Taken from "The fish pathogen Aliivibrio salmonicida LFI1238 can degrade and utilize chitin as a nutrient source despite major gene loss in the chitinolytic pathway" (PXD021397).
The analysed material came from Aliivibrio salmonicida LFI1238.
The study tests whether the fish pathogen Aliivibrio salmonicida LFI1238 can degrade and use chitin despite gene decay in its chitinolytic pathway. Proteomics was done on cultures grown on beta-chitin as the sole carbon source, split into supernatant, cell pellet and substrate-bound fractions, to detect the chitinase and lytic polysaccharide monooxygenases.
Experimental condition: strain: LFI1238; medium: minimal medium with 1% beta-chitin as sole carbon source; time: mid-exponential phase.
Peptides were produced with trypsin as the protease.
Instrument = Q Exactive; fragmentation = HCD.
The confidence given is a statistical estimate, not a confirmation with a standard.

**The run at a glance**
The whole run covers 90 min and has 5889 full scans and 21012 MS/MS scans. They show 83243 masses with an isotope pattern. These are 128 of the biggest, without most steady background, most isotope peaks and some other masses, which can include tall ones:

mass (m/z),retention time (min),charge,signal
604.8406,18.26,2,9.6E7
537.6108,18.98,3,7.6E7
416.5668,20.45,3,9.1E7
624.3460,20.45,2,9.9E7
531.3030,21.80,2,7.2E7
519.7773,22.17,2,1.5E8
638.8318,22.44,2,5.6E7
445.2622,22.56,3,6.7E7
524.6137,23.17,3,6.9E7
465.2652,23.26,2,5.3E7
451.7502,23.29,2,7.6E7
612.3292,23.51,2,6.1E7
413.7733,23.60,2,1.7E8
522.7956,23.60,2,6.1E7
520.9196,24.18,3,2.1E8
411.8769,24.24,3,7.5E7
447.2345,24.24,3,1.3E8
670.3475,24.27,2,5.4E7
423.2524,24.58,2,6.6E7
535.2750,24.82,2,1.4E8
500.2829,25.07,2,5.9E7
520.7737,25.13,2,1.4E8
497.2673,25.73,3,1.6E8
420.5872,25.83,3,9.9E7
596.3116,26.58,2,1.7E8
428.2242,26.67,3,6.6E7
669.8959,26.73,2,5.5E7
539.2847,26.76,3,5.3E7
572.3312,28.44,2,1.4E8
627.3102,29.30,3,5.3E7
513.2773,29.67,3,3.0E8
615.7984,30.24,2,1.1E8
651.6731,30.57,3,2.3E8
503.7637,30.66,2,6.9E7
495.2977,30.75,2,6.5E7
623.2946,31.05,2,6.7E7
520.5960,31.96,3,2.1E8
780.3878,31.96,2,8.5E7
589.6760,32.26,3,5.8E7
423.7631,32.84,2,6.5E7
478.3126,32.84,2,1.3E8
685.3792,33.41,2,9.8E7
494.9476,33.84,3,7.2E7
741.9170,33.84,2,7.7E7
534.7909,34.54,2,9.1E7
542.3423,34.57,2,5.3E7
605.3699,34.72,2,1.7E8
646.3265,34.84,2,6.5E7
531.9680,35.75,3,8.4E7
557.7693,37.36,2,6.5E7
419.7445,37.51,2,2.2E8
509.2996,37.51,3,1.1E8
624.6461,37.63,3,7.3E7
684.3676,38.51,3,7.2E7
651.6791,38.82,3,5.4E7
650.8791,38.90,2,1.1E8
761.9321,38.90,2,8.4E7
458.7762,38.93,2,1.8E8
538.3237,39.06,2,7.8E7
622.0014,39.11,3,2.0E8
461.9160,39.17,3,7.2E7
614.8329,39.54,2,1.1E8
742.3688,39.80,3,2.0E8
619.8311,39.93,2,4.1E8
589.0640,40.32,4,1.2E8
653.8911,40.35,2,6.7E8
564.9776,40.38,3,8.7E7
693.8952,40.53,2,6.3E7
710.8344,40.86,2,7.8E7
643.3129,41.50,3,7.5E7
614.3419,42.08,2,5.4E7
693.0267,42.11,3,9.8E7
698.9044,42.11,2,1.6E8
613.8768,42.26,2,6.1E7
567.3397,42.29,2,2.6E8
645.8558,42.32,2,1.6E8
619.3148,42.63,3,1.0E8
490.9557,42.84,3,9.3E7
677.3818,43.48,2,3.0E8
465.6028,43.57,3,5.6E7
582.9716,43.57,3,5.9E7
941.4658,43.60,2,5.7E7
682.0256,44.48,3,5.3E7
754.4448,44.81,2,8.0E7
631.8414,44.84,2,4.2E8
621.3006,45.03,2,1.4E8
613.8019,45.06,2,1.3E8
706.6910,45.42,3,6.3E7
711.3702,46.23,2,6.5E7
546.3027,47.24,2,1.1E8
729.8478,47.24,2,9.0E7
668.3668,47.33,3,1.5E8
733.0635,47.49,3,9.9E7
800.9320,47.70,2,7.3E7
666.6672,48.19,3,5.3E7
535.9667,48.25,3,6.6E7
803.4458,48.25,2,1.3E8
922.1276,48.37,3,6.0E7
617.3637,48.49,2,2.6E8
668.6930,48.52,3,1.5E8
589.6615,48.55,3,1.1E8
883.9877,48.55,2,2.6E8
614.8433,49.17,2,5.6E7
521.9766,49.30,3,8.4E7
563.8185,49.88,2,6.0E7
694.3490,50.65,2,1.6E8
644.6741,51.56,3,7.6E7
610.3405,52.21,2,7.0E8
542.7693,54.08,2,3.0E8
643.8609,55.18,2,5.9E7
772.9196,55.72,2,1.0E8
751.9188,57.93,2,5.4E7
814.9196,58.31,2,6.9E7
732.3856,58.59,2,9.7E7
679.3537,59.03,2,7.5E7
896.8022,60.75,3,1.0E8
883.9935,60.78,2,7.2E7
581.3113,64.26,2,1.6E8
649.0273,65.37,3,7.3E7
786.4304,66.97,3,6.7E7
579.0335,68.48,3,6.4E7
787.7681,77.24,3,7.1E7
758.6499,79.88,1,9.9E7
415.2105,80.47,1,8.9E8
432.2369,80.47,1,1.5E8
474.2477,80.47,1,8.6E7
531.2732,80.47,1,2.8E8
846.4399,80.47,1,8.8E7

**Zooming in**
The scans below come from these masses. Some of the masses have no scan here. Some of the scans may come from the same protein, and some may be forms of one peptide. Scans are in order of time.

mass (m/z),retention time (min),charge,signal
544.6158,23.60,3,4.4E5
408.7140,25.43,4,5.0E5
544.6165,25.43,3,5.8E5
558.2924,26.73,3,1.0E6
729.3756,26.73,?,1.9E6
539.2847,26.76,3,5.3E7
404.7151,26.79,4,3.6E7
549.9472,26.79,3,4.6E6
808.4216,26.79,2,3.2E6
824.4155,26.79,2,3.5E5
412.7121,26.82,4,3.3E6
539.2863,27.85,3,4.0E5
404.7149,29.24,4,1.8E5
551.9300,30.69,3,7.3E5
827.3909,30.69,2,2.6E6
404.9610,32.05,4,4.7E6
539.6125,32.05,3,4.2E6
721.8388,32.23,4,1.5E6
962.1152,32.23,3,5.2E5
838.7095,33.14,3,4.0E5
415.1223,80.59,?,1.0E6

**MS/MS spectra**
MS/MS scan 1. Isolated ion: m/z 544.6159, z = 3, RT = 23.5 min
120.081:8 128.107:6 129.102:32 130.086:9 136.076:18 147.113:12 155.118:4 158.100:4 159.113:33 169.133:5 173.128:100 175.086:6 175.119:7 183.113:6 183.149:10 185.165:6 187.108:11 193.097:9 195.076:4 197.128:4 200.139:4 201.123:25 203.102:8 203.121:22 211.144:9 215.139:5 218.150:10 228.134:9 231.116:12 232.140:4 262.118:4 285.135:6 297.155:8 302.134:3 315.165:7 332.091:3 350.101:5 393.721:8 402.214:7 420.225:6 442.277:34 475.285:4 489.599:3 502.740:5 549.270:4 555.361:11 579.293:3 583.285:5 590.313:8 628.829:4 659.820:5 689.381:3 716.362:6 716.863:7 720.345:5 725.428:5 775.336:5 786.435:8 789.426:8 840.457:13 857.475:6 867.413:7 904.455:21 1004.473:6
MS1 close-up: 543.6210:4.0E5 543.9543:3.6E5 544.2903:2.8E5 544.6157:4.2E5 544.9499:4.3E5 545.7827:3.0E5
Sequence: TVINSIHFHYW[+15.9949]AK
Confidence: very likely, 90%
From: Exported protein, putative phage protein (VSAL_I1922, B6EGM7)
Peak labels:
173.128  a2+
129.102  y1-H2O+
201.123  b2+
136.076  immonium Y
147.113  y1+
218.150  y2+
130.086  y1-NH3+
120.081  immonium F
297.155  int INS-H2O
867.413  y6+
315.165  int INS
716.863  y11++ iso1
402.214  y3-H2O+
420.225  y3+
1004.473  y7+
716.362  y11++
183.113  b2-H2O+
659.820  y10++
502.740  y7++
720.345  y5+
583.285  y4+
200.139  y2-H2O+

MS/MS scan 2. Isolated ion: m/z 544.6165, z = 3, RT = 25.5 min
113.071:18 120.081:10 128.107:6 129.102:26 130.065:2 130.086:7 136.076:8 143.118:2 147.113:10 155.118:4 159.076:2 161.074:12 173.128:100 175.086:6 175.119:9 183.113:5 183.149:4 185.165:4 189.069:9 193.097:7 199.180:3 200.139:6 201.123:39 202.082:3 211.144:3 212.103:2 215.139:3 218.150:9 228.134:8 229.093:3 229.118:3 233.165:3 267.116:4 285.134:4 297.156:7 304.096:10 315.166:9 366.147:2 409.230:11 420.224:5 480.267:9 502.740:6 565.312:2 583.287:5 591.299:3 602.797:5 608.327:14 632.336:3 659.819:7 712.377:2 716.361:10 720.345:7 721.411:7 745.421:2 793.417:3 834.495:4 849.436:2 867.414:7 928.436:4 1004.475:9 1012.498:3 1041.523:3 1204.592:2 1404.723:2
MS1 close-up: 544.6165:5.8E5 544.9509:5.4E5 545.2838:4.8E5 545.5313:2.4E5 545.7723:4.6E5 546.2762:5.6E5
The same precursor as scan 1, but 2 min later. The peaks in common include that scan's y3+, y4+, y5+, y6+, y7+, y7++, y10++ and y11++.
Sequence: TVINSIHFHYW[+15.9949]AK
Confidence: very likely, 90%
From: Exported protein, putative phage protein (VSAL_I1922, B6EGM7)
Peak labels:
173.128  a2+
201.123  b2+
129.102  y1-H2O+
716.361  y11++
120.081  immonium F
147.113  y1+
218.150  y2+
315.166  int INS
1004.475  y7+
136.076  immonium Y
228.134  int IN
867.414  y6+
720.345  y5+
659.819  y10++
297.156  int INS-H2O
130.086  y1-NH3+
200.139  y2-H2O+
502.740  y7++
583.287  y4+
420.224  y3+
183.113  b2-H2O+
602.797  y9++
285.134  int HF
202.082  int NS
1204.592  y9+
366.147  int YW[+15.9949]

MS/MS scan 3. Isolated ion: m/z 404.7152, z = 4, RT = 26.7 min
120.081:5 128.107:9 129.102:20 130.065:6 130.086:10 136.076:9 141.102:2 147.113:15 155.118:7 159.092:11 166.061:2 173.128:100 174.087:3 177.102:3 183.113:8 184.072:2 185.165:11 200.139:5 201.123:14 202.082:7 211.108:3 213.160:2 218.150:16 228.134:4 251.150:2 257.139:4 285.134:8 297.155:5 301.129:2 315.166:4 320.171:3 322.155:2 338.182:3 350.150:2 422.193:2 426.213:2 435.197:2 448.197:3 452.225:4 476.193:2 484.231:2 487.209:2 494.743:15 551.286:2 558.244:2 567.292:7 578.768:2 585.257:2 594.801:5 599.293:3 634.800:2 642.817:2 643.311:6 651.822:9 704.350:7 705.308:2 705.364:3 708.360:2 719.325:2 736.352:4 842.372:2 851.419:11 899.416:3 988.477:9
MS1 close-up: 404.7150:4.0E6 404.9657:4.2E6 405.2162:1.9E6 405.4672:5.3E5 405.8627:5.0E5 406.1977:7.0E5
Against scan 1, this peptide measures about 15.99 Da lighter. Shared peaks include that scan's b2+, y1+ and y2+. Shifted by that mass, divided by the ion's charge: scan 1's y4+ to 567.292, y5+ to 704.350, y6+ to 851.419, y7+ to 988.477, y7++ to 494.743.
Sequence: TVINSIHFHYWAK
Confidence: near certain, 99%
From: Exported protein, putative phage protein (VSAL_I1922, B6EGM7)
Peak labels:
173.128  a2+
129.102  y1-H2O+
218.150  y2+
494.743  y7++
147.113  y1+
201.123  b2+
185.165  int VI-CO
851.419  y6+
159.092  immonium W
130.086  y1-NH3+
651.822  y10++
136.076  immonium Y
988.477  y7+
285.134  int HF
183.113  b2-H2O+
704.350  y5+
567.292  y4+
202.082  int NS
643.311  y10-NH3++
120.081  immonium F
594.801  y9++
297.155  int INS-H2O
200.139  y2-H2O+
228.134  int IN
315.166  int INS
452.225  int NSIH
257.139  int HF-CO
338.182  int SIH
174.087  int NS-CO
448.197  int FHY
320.171  int SIH-H2O
301.129  int HY
551.286  y8++
350.150  int YW
422.193  int HFH
585.257  int HFHY
251.150  int IH
487.209  int HYW
322.155  int YW-CO
708.360  y11++
213.160  int VI
184.072  int NS-H2O
558.244  int HYWA
642.817  y10-H2O++
426.213  y6++

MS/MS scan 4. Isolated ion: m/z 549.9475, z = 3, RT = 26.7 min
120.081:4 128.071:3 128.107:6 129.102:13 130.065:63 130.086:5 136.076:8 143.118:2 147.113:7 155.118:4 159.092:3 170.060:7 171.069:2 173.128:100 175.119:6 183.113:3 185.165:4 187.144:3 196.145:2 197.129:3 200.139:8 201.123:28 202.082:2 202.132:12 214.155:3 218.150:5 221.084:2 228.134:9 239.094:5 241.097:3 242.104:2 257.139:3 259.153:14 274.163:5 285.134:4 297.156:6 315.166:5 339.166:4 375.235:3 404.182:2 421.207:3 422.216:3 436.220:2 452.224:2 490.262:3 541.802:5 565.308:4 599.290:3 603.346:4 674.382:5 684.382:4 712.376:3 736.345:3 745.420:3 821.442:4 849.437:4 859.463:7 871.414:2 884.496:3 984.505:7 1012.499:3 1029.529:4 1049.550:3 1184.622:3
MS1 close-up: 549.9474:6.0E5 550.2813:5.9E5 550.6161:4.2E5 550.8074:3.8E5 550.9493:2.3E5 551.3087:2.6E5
Relative to scan 3, the neutral mass is about 31.99 Da heavier. Recurring here: that scan's b2+, y1+ and y2+. Moved by the same mass: scan 3's y5+ to 736.345.
Sequence: TVINSIHFHYW[+31.9898]AK
Confidence: very likely, 90%
From: Exported protein, putative phage protein (VSAL_I1922, B6EGM7)
Peak labels:
173.128  a2+
201.123  b2+
129.102  y1-H2O+
200.139  y2-H2O+
136.076  immonium Y
147.113  y1+
297.156  int INS-H2O
315.166  int INS
218.150  y2+
130.086  y1-NH3+
120.081  immonium F
159.092  immonium W
183.113  b2-H2O+
736.345  y5+
1049.550  b9+
452.224  int NSIH
436.220  y3+

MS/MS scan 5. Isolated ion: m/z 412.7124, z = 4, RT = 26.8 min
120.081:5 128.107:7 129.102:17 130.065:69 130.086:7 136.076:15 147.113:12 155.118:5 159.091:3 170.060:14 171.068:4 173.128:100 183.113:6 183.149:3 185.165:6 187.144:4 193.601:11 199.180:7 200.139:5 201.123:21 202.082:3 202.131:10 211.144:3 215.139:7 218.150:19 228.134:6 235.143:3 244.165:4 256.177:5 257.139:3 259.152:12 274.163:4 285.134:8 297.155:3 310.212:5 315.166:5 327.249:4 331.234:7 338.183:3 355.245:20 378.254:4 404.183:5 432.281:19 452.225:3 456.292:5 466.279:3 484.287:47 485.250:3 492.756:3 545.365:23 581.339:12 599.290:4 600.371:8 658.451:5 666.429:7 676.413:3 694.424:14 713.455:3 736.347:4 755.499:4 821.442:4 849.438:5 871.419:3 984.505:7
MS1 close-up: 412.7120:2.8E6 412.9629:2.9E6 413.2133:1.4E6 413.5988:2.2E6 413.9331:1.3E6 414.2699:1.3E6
Sequence: TVINSIHFHYW[+31.9898]AK
Confidence: toss-up, 40%
Runners-up: anything else - toss-up, 60%
From: Exported protein, putative phage protein (VSAL_I1922, B6EGM7), if the peptide is right
Peak labels:
173.128  a2+
201.123  b2+
218.150  y2+
129.102  y1-H2O+
136.076  immonium Y
147.113  y1+
130.086  y1-NH3+
183.113  b2-H2O+
120.081  immonium F
200.139  y2-H2O+
315.166  int INS
736.347  y5+
297.155  int INS-H2O
452.225  int NSIH
159.091  immonium W
338.183  int SIH
485.250  int SIHF

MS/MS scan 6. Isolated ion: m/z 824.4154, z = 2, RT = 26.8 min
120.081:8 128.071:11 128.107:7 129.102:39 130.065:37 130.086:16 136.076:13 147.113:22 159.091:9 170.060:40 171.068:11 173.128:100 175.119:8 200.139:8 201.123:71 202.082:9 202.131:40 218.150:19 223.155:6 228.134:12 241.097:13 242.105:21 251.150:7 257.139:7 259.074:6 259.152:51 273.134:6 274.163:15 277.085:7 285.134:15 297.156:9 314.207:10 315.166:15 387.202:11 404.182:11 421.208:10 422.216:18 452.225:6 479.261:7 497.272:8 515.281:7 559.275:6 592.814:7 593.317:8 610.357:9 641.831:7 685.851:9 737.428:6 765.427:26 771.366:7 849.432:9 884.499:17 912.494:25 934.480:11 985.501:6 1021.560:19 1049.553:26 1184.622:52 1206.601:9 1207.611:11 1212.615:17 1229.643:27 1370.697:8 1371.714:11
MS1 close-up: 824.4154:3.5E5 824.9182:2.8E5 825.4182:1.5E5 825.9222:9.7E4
The same neutral mass as scan 4, in a different charge state and at about the same time. Recurring here: that scan's b2+, b9+, y1+ and y2+.
Sequence: TVINSIHFHYW[+31.9898]AK
Confidence: very likely, 90%
From: Exported protein, putative phage protein (VSAL_I1922, B6EGM7)
Peak labels:
173.128  a2+
201.123  b2+
1184.622  a10+
129.102  y1-H2O+
1049.553  b9+
765.427  b7+
912.494  b8+
147.113  y1+
218.150  y2+
1021.560  a9+
884.499  a8+
1212.615  b10+
130.086  y1-NH3+
315.166  int INS
136.076  immonium Y
314.207  b3+
159.091  immonium W
297.156  int INS-H2O
610.357  b6-H2O+
497.272  b5-H2O+
120.081  immonium F
200.139  y2-H2O+
515.281  b5+
737.428  a7+
452.225  int NSIH

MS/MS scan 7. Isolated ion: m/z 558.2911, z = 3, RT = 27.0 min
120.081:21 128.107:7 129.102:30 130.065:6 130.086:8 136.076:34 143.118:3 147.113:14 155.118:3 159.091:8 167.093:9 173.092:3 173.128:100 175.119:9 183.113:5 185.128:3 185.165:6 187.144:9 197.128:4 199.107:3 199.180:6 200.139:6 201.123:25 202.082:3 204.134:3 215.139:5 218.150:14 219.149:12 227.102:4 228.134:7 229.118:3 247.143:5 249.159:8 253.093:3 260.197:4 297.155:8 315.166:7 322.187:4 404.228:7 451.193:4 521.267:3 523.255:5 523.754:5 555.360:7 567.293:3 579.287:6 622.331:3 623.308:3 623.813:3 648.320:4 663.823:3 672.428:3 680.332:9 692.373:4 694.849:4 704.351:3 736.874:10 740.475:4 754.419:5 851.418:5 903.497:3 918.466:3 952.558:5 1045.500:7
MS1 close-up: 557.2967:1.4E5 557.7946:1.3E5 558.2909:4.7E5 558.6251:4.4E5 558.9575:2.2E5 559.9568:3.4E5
Compared with scan 3, this peptide measures about 57.02 Da heavier. Recurring here: scan 3's b2+, y1+, y2+, y4+, y5+ and y6+. Moved by the same mass, divided by the ion's charge: scan 3's y7+ to 1045.500, y7++ to 523.255, y9++ to 623.308, y10++ to 680.332, y11++ to 736.874.
Sequence: TVINSIH[+57.0215]FHYWAK
Confidence: very likely, 90%
From: Exported protein, putative phage protein (VSAL_I1922, B6EGM7)
Peak labels:
173.128  a2+
136.076  immonium Y
129.102  y1-H2O+
201.123  b2+
120.081  immonium F
218.150  y2+
147.113  y1+
736.874  y11++
680.332  y10++
130.086  y1-NH3+
159.091  immonium W
297.155  int INS-H2O
404.228  y3+
315.166  int INS
228.134  int IN
1045.500  y7+
200.139  y2-H2O+
183.113  b2-H2O+
523.754  y7++ iso1
523.255  y7++
851.418  y6+
202.082  int NS
623.813  y9++ iso1
704.351  y5+
567.293  y4+
623.308  y9++

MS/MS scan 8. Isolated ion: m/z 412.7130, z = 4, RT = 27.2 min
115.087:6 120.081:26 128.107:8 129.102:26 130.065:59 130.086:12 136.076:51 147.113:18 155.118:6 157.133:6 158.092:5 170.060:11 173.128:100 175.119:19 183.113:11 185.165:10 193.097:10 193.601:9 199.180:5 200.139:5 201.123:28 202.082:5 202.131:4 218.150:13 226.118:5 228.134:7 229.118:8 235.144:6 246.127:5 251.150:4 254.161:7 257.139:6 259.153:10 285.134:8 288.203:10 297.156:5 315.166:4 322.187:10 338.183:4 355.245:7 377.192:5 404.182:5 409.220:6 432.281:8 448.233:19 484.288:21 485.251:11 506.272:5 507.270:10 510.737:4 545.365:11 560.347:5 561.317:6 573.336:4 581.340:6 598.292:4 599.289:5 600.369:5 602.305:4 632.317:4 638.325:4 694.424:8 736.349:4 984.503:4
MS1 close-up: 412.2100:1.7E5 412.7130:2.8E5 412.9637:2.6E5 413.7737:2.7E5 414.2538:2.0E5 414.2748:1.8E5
Same neutral mass as scan 4, in a different charge state. Recurring here: scan 4's b2+, y1+ and y2+.
Sequence: TVINSIHFHYW[+31.9898]AK
Confidence: very likely, 85%
Runners-up: anything else - long shot, 15%
From: Exported protein, putative phage protein (VSAL_I1922, B6EGM7)
Peak labels:
173.128  a2+
136.076  immonium Y
201.123  b2+
129.102  y1-H2O+
120.081  immonium F
448.233  b8-NH3++
147.113  y1+
218.150  y2+
130.086  y1-NH3+
183.113  b2-H2O+
485.251  int SIHF
285.134  int HF
228.134  int IN
257.139  int HF-CO
200.139  y2-H2O+
202.082  int NS
297.156  int INS-H2O
338.183  int SIH
315.166  int INS
251.150  int IH
598.292  b10-NH3++
510.737  y7++

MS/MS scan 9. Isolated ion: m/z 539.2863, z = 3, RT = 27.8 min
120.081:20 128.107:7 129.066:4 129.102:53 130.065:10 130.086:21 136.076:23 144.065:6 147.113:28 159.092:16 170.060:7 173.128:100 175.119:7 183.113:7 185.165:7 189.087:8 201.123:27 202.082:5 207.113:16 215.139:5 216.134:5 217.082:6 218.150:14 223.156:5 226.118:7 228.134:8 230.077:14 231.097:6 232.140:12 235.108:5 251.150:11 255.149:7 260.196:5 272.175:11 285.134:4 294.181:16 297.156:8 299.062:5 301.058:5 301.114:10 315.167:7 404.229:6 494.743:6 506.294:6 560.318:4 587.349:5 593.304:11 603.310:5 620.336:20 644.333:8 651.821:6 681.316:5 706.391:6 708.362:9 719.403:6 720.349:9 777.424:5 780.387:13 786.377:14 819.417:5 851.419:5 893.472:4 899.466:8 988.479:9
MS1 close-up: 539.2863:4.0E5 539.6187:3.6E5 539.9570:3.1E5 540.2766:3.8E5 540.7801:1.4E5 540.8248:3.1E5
The same neutral mass as scan 3, in a different charge state. The peaks in common include that scan's b2+, y1+, y2+, y6+, y7+, y7++, y10++ and y11++.
Sequence: TVINSIHFHYWAK
Confidence: near certain, 99%
From: Exported protein, putative phage protein (VSAL_I1922, B6EGM7)
Peak labels:
173.128  a2+
129.102  y1-H2O+
147.113  y1+
201.123  b2+
136.076  immonium Y
130.086  y1-NH3+
120.081  immonium F
159.092  immonium W
218.150  y2+
251.150  int IH
708.362  y11++
988.479  y7+
228.134  int IN
297.156  int INS-H2O
183.113  b2-H2O+
315.167  int INS
404.229  y3+
651.821  y10++
494.743  y7++
851.419  y6+
223.156  int IH-CO
202.082  int NS
285.134  int HF

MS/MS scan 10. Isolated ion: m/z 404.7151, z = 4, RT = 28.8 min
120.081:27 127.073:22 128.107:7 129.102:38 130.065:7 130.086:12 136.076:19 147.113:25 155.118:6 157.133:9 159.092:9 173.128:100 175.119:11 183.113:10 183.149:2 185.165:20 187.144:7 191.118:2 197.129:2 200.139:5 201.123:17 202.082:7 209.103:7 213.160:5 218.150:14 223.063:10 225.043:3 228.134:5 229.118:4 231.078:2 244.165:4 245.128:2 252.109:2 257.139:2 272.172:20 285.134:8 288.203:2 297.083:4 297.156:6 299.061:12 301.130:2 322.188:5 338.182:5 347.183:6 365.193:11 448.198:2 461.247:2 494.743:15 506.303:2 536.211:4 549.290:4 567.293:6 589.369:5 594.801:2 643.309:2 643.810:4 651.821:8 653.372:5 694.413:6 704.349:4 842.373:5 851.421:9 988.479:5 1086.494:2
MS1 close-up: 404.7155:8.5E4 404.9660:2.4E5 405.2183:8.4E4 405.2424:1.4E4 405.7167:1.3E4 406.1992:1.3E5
The same precursor as scan 3, but 2 min later. Recurring here: scan 3's y2+, y4+, y5+, y6+, y7+, y7++, y9++ and y10++.
Sequence: TVINSIHFHYWAK
Confidence: near certain, 99%
From: Exported protein, putative phage protein (VSAL_I1922, B6EGM7)
Peak labels:
173.128  a2+
129.102  y1-H2O+
120.081  immonium F
147.113  y1+
185.165  int VI-CO
136.076  immonium Y
201.123  b2+
494.743  y7++
218.150  y2+
130.086  y1-NH3+
183.113  b2-H2O+
851.421  y6+
159.092  immonium W
285.134  int HF
651.821  y10++
202.082  int NS
567.293  y4+
228.134  int IN
988.479  y7+
338.182  int SIH
213.160  int VI
200.139  y2-H2O+
704.349  y5+
257.139  int HF-CO
643.309  y10-NH3++
448.198  int FHY
301.130  int HY
594.801  y9++

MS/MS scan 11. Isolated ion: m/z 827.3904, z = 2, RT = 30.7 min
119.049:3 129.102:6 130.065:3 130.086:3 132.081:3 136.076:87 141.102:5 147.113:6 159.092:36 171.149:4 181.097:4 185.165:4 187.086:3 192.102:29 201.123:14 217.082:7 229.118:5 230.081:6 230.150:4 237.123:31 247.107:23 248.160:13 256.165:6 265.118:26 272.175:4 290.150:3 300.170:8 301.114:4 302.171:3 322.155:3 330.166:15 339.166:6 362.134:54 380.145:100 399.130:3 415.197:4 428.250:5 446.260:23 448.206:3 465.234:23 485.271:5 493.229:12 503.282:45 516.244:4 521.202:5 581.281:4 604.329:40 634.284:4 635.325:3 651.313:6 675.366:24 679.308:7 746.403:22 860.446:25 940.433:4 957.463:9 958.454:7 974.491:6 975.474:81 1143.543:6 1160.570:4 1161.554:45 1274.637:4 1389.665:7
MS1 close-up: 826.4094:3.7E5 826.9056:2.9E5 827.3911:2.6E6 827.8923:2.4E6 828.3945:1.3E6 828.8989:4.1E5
Sequence: YTDLWN[+0.9840]NAATGPTTK
Confidence: near certain, 98%
From: Exported protein, putative phage protein (VSAL_I1922, B6EGM7)
Peak labels:
380.145  b3+
136.076  immonium Y
975.474  y10+
362.134  b3-H2O+
1161.554  y11+
503.282  y5+
604.329  y6+
159.092  immonium W
237.123  a2+
265.118  b2+
860.446  y9+
675.366  y7+
247.107  b2-H2O+
465.234  a4+
446.260  y4+
746.403  y8+
330.166  int TDL
201.123  int DL-CO
248.160  y2+
493.229  b4+
957.463  y10-H2O+
300.170  int LW
679.308  b5+
958.454  y10-NH3+
217.082  int TD
1389.665  y13+
129.102  y1-H2O+
651.313  a5+
1143.543  y11-H2O+
147.113  y1+
229.118  int DL
485.271  y5-H2O+
428.250  y4-H2O+
415.197  int DLW
230.150  y2-H2O+
516.244  int TDLW
1274.637  y12+
301.114  int N[+0.9840]NA
272.175  int LW-CO
581.281  y11++
130.086  y1-NH3+

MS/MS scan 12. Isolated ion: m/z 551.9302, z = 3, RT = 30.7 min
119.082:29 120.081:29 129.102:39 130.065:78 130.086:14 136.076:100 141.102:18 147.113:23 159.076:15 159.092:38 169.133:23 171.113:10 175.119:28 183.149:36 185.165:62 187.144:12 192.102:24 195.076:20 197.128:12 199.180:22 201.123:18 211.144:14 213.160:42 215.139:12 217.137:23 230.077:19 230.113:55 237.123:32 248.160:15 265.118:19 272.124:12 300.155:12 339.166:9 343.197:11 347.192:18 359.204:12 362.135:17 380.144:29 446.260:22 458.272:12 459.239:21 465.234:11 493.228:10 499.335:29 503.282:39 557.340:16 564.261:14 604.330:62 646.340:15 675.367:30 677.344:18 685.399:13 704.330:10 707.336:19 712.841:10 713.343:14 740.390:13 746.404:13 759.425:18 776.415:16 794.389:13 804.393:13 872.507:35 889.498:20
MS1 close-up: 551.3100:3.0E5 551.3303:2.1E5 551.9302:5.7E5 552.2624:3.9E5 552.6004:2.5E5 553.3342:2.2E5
Sequence: YTDLWN[+0.9840]NAATGPTTK
Confidence: toss-up, 45%
Runners-up: YTDLWNN[+0.9840]AATGPTTK - toss-up, 45%
From: Exported protein, putative phage protein (VSAL_I1922, B6EGM7)
Peak labels under the best match:
136.076  immonium Y
604.330  y6+
230.113  int ATG
129.102  y1-H2O+
503.282  y5+
159.092  immonium W
237.123  a2+
675.367  y7+
380.144  b3+
147.113  y1+
446.260  y4+
265.118  b2+
362.135  b3-H2O+
248.160  y2+
130.086  y1-NH3+
746.404  y8+
300.155  int PTT
465.234  a4+
493.228  b4+

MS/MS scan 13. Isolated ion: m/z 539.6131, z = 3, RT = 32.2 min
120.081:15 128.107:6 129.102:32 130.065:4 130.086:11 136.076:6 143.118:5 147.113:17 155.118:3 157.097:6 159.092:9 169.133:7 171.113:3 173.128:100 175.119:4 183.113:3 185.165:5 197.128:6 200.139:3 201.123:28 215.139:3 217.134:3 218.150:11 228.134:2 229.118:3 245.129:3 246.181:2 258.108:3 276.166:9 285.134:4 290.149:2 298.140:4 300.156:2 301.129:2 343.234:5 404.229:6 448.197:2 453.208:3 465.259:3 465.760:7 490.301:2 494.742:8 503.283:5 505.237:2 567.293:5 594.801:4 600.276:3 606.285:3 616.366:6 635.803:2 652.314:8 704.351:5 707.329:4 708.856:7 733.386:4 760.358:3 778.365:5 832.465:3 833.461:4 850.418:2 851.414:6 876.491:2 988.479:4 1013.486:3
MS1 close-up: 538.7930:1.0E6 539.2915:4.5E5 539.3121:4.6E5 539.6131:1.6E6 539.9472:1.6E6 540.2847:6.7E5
Against scan 9, this peptide measures about 0.98 Da heavier. Shared peaks include scan 9's b2+, y1+, y2+, y3+, y6+, y7+ and y7++. Shifted by that mass, divided by the ion's charge: that scan's y10++ to 652.314, y11++ to 708.856.
Sequence: TVIN[+0.9840]SIHFHYWAK
Confidence: near certain, 99%
From: Exported protein, putative phage protein (VSAL_I1922, B6EGM7)
Peak labels:
173.128  a2+
129.102  y1-H2O+
201.123  b2+
147.113  y1+
120.081  immonium F
130.086  y1-NH3+
218.150  y2+
159.092  immonium W
652.314  y10++
494.742  y7++
708.856  y11++
851.414  y6+
404.229  y3+
136.076  immonium Y
704.351  y5+
567.293  y4+
988.479  y7+
594.801  y9++
285.134  int HF
200.139  y2-H2O+
229.118  int IN[+0.9840]
453.208  int N[+0.9840]SIH
183.113  b2-H2O+
448.197  int FHY
301.129  int HY

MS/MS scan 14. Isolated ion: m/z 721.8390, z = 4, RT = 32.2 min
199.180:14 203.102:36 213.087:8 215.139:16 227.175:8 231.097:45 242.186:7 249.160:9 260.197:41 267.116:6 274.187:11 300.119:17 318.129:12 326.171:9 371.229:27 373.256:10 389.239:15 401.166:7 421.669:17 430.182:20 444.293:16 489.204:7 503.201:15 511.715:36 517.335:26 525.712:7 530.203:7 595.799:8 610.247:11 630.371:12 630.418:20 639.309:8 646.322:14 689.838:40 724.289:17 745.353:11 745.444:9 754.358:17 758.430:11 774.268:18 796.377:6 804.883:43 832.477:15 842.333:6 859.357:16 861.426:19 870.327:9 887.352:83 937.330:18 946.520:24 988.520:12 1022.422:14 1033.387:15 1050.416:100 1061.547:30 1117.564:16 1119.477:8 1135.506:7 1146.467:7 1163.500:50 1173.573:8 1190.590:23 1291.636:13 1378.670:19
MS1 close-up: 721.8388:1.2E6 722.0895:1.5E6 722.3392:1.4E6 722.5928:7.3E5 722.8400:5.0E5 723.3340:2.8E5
Sequence: IDEHDNYYIITESTEDNSDIKEIK
Confidence: near certain, 99%
From: Exported protein, putative phage protein (VSAL_I1922, B6EGM7)
Peak labels:
1050.416  b8+
887.352  b7+
1163.500  b9+
231.097  int TE
804.883  y14++
260.197  y2+
689.838  y12++
203.102  int TE-CO
1061.547  y9+
371.229  y3-H2O+
517.335  y4+
946.520  y8+
1190.590  y10+
630.418  y5+
861.426  y15++
1378.670  y12+
754.358  y13++
300.119  int TES-H2O
724.289  b6+
859.357  a7+
215.139  int IT
389.239  y3+
1033.387  b8-NH3+
832.477  y7+
1022.422  a8+
646.322  y11++
199.180  int II-CO
1291.636  y11+
318.129  int TES
745.353  y13-H2O++
610.247  b5+
870.327  b7-NH3+
745.444  y6+
213.087  int TE-H2O
595.799  y10++
1173.573  y10-NH3+
227.175  int II
525.712  b8++
242.186  y2-H2O+
1135.506  a9+
530.203  int HDNY
1146.467  b9-NH3+
796.377  y14-NH3++

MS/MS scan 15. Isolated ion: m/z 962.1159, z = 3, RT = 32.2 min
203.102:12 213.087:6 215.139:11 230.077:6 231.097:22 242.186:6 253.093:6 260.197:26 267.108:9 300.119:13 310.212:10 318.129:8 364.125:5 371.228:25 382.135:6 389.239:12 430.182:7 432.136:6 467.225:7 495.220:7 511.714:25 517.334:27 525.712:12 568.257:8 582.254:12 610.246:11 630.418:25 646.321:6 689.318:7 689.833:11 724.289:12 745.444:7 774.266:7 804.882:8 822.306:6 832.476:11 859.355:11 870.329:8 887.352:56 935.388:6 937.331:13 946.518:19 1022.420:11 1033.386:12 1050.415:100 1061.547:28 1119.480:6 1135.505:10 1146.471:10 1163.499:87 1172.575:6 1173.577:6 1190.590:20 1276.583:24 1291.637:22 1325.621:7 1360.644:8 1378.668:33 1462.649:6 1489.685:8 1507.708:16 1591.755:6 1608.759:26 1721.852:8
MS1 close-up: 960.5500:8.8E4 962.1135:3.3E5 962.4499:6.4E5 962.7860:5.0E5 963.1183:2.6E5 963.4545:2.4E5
Same neutral mass as scan 14, at another charge and at about the same time. Shared peaks include that scan's y8+, y9+, y10+, y11+, y11++, y12+, y12++ and y14++.
Sequence: IDEHDNYYIITESTEDNSDIKEIK
Confidence: near certain, 99%
From: Exported protein, putative phage protein (VSAL_I1922, B6EGM7)
Peak labels:
1050.415  b8+
1163.499  b9+
887.352  b7+
1378.668  y12+
1061.547  y9+
517.334  y4+
1608.759  y14+
260.197  y2+
630.418  y5+
371.228  y3-H2O+
1276.583  b10+
1291.637  y11+
231.097  int TE
1190.590  y10+
946.518  y8+
1507.708  y13+
300.119  int TES-H2O
724.289  b6+
203.102  int TE-CO
582.254  b9++
1033.386  b8-NH3+
525.712  b8++
389.239  y3+
215.139  int IT
689.833  y12++
610.246  b5+
832.476  y7+
859.355  a7+
1022.420  a8+
1135.505  a9+
1146.471  b9-NH3+
267.108  int EH
870.329  b7-NH3+
318.129  int TES
1721.852  y15+
804.882  y14++
689.318  b11++
467.225  a4+
745.444  y6+
495.220  b4+
432.136  int DNSD
646.321  y11++
1173.577  y10-H2O+ iso1
242.186  y2-H2O+
382.135  int DEH
253.093  int HD
213.087  int TE-H2O
230.077  int DN
1172.575  y10-H2O+
364.125  int DEH-H2O

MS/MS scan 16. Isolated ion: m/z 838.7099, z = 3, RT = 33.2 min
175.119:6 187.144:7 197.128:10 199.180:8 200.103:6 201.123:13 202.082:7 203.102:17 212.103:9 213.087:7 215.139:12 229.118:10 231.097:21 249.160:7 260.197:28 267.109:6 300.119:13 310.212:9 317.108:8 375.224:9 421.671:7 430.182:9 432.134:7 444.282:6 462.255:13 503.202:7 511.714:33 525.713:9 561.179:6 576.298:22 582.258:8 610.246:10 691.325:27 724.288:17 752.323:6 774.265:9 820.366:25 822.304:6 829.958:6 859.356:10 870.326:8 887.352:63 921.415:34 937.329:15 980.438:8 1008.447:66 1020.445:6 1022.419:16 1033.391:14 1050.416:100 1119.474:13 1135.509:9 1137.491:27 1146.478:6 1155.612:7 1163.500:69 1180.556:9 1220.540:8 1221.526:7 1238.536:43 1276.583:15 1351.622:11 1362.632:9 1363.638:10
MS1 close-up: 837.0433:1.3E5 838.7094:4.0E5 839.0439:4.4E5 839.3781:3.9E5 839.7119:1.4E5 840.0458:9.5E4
Relative to scan 15, this peptide measures about 370.22 Da lighter. Shared peaks include that scan's b6+, b7+, b8+, b8++, b9+, b9++, b10+ and y2+. Shifted by that mass: scan 15's y6+ to 375.224 (y3+ here), y7+ to 462.255 (y4+ here), y8+ to 576.298 (y5+ here), y9+ to 691.325 (y6+ here), y10+ to 820.366 (y7+ here).
Sequence: IDEHDNYYIITESTEDNSDIK
Confidence: near certain, 99%
From: Exported protein, putative phage protein (VSAL_I1922, B6EGM7)
Peak labels:
1050.416  b8+
1163.500  b9+
1008.447  y9+
887.352  b7+
1238.536  y11+
921.415  y8+
260.197  y2+
1137.491  y10+
691.325  y6+
820.366  y7+
576.298  y5+
231.097  int TE
203.102  int TE-CO
724.288  b6+
1022.419  a8+
1276.583  b10+
1033.391  b8-NH3+
1119.474  y10-H2O+
201.123  a2+
462.255  y4+
215.139  int IT
1351.622  y12+
229.118  b2+
197.128  int IT-H2O
610.246  b5+
859.356  a7+
525.713  b8++
375.224  y3+
1135.509  a9+
317.108  int DNS
582.258  b9++
870.326  b7-NH3+
432.134  int DNSD
213.087  int TE-H2O
187.144  int IT-CO
202.082  int NS
1146.478  b9-NH3+
267.109  int EH

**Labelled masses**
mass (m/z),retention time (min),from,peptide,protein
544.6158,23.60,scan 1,TVINSIHFHYW[+15.9949]AK,"Exported protein, putative phage protein (B6EGM7)"
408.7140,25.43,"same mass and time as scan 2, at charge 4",TVINSIHFHYW[+15.9949]AK,"Exported protein, putative phage protein (B6EGM7)"
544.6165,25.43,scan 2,TVINSIHFHYW[+15.9949]AK,"Exported protein, putative phage protein (B6EGM7)"
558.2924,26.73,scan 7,TVINSIH[+57.0215]FHYWAK,"Exported protein, putative phage protein (B6EGM7)"
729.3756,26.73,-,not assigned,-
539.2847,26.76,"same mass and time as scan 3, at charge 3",TVINSIHFHYWAK,"Exported protein, putative phage protein (B6EGM7)"
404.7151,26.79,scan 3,TVINSIHFHYWAK,"Exported protein, putative phage protein (B6EGM7)"
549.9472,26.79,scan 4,TVINSIHFHYW[+31.9898]AK,"Exported protein, putative phage protein (B6EGM7)"
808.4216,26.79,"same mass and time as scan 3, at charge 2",TVINSIHFHYWAK,"Exported protein, putative phage protein (B6EGM7)"
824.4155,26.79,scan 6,TVINSIHFHYW[+31.9898]AK,"Exported protein, putative phage protein (B6EGM7)"
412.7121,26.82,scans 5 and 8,TVINSIHFHYW[+31.9898]AK,"Exported protein, putative phage protein (B6EGM7)"
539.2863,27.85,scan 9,TVINSIHFHYWAK,"Exported protein, putative phage protein (B6EGM7)"
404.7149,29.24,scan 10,TVINSIHFHYWAK,"Exported protein, putative phage protein (B6EGM7)"
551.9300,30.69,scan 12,YTDLWN[+0.9840]NAATGPTTK (uncertain),"Exported protein, putative phage protein (B6EGM7)"
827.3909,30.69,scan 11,YTDLWN[+0.9840]NAATGPTTK,"Exported protein, putative phage protein (B6EGM7)"
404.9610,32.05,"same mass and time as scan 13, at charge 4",TVIN[+0.9840]SIHFHYWAK,"Exported protein, putative phage protein (B6EGM7)"
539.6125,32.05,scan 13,TVIN[+0.9840]SIHFHYWAK,"Exported protein, putative phage protein (B6EGM7)"
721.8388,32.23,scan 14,IDEHDNYYIITESTEDNSDIKEIK,"Exported protein, putative phage protein (B6EGM7)"
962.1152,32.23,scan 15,IDEHDNYYIITESTEDNSDIKEIK,"Exported protein, putative phage protein (B6EGM7)"
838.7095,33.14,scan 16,IDEHDNYYIITESTEDNSDIK,"Exported protein, putative phage protein (B6EGM7)"
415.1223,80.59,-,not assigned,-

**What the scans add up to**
- Scans 1, 2, 3, 4, 6, 7, 8, 9, 10, 11, 12, 13, 14, 15 and 16: 4 peptides of Exported protein, putative phage protein (VSAL_I1922, B6EGM7). These scans cover residues 161-173 and 195-233 of its 741 residues. Scan 5 may belong here too.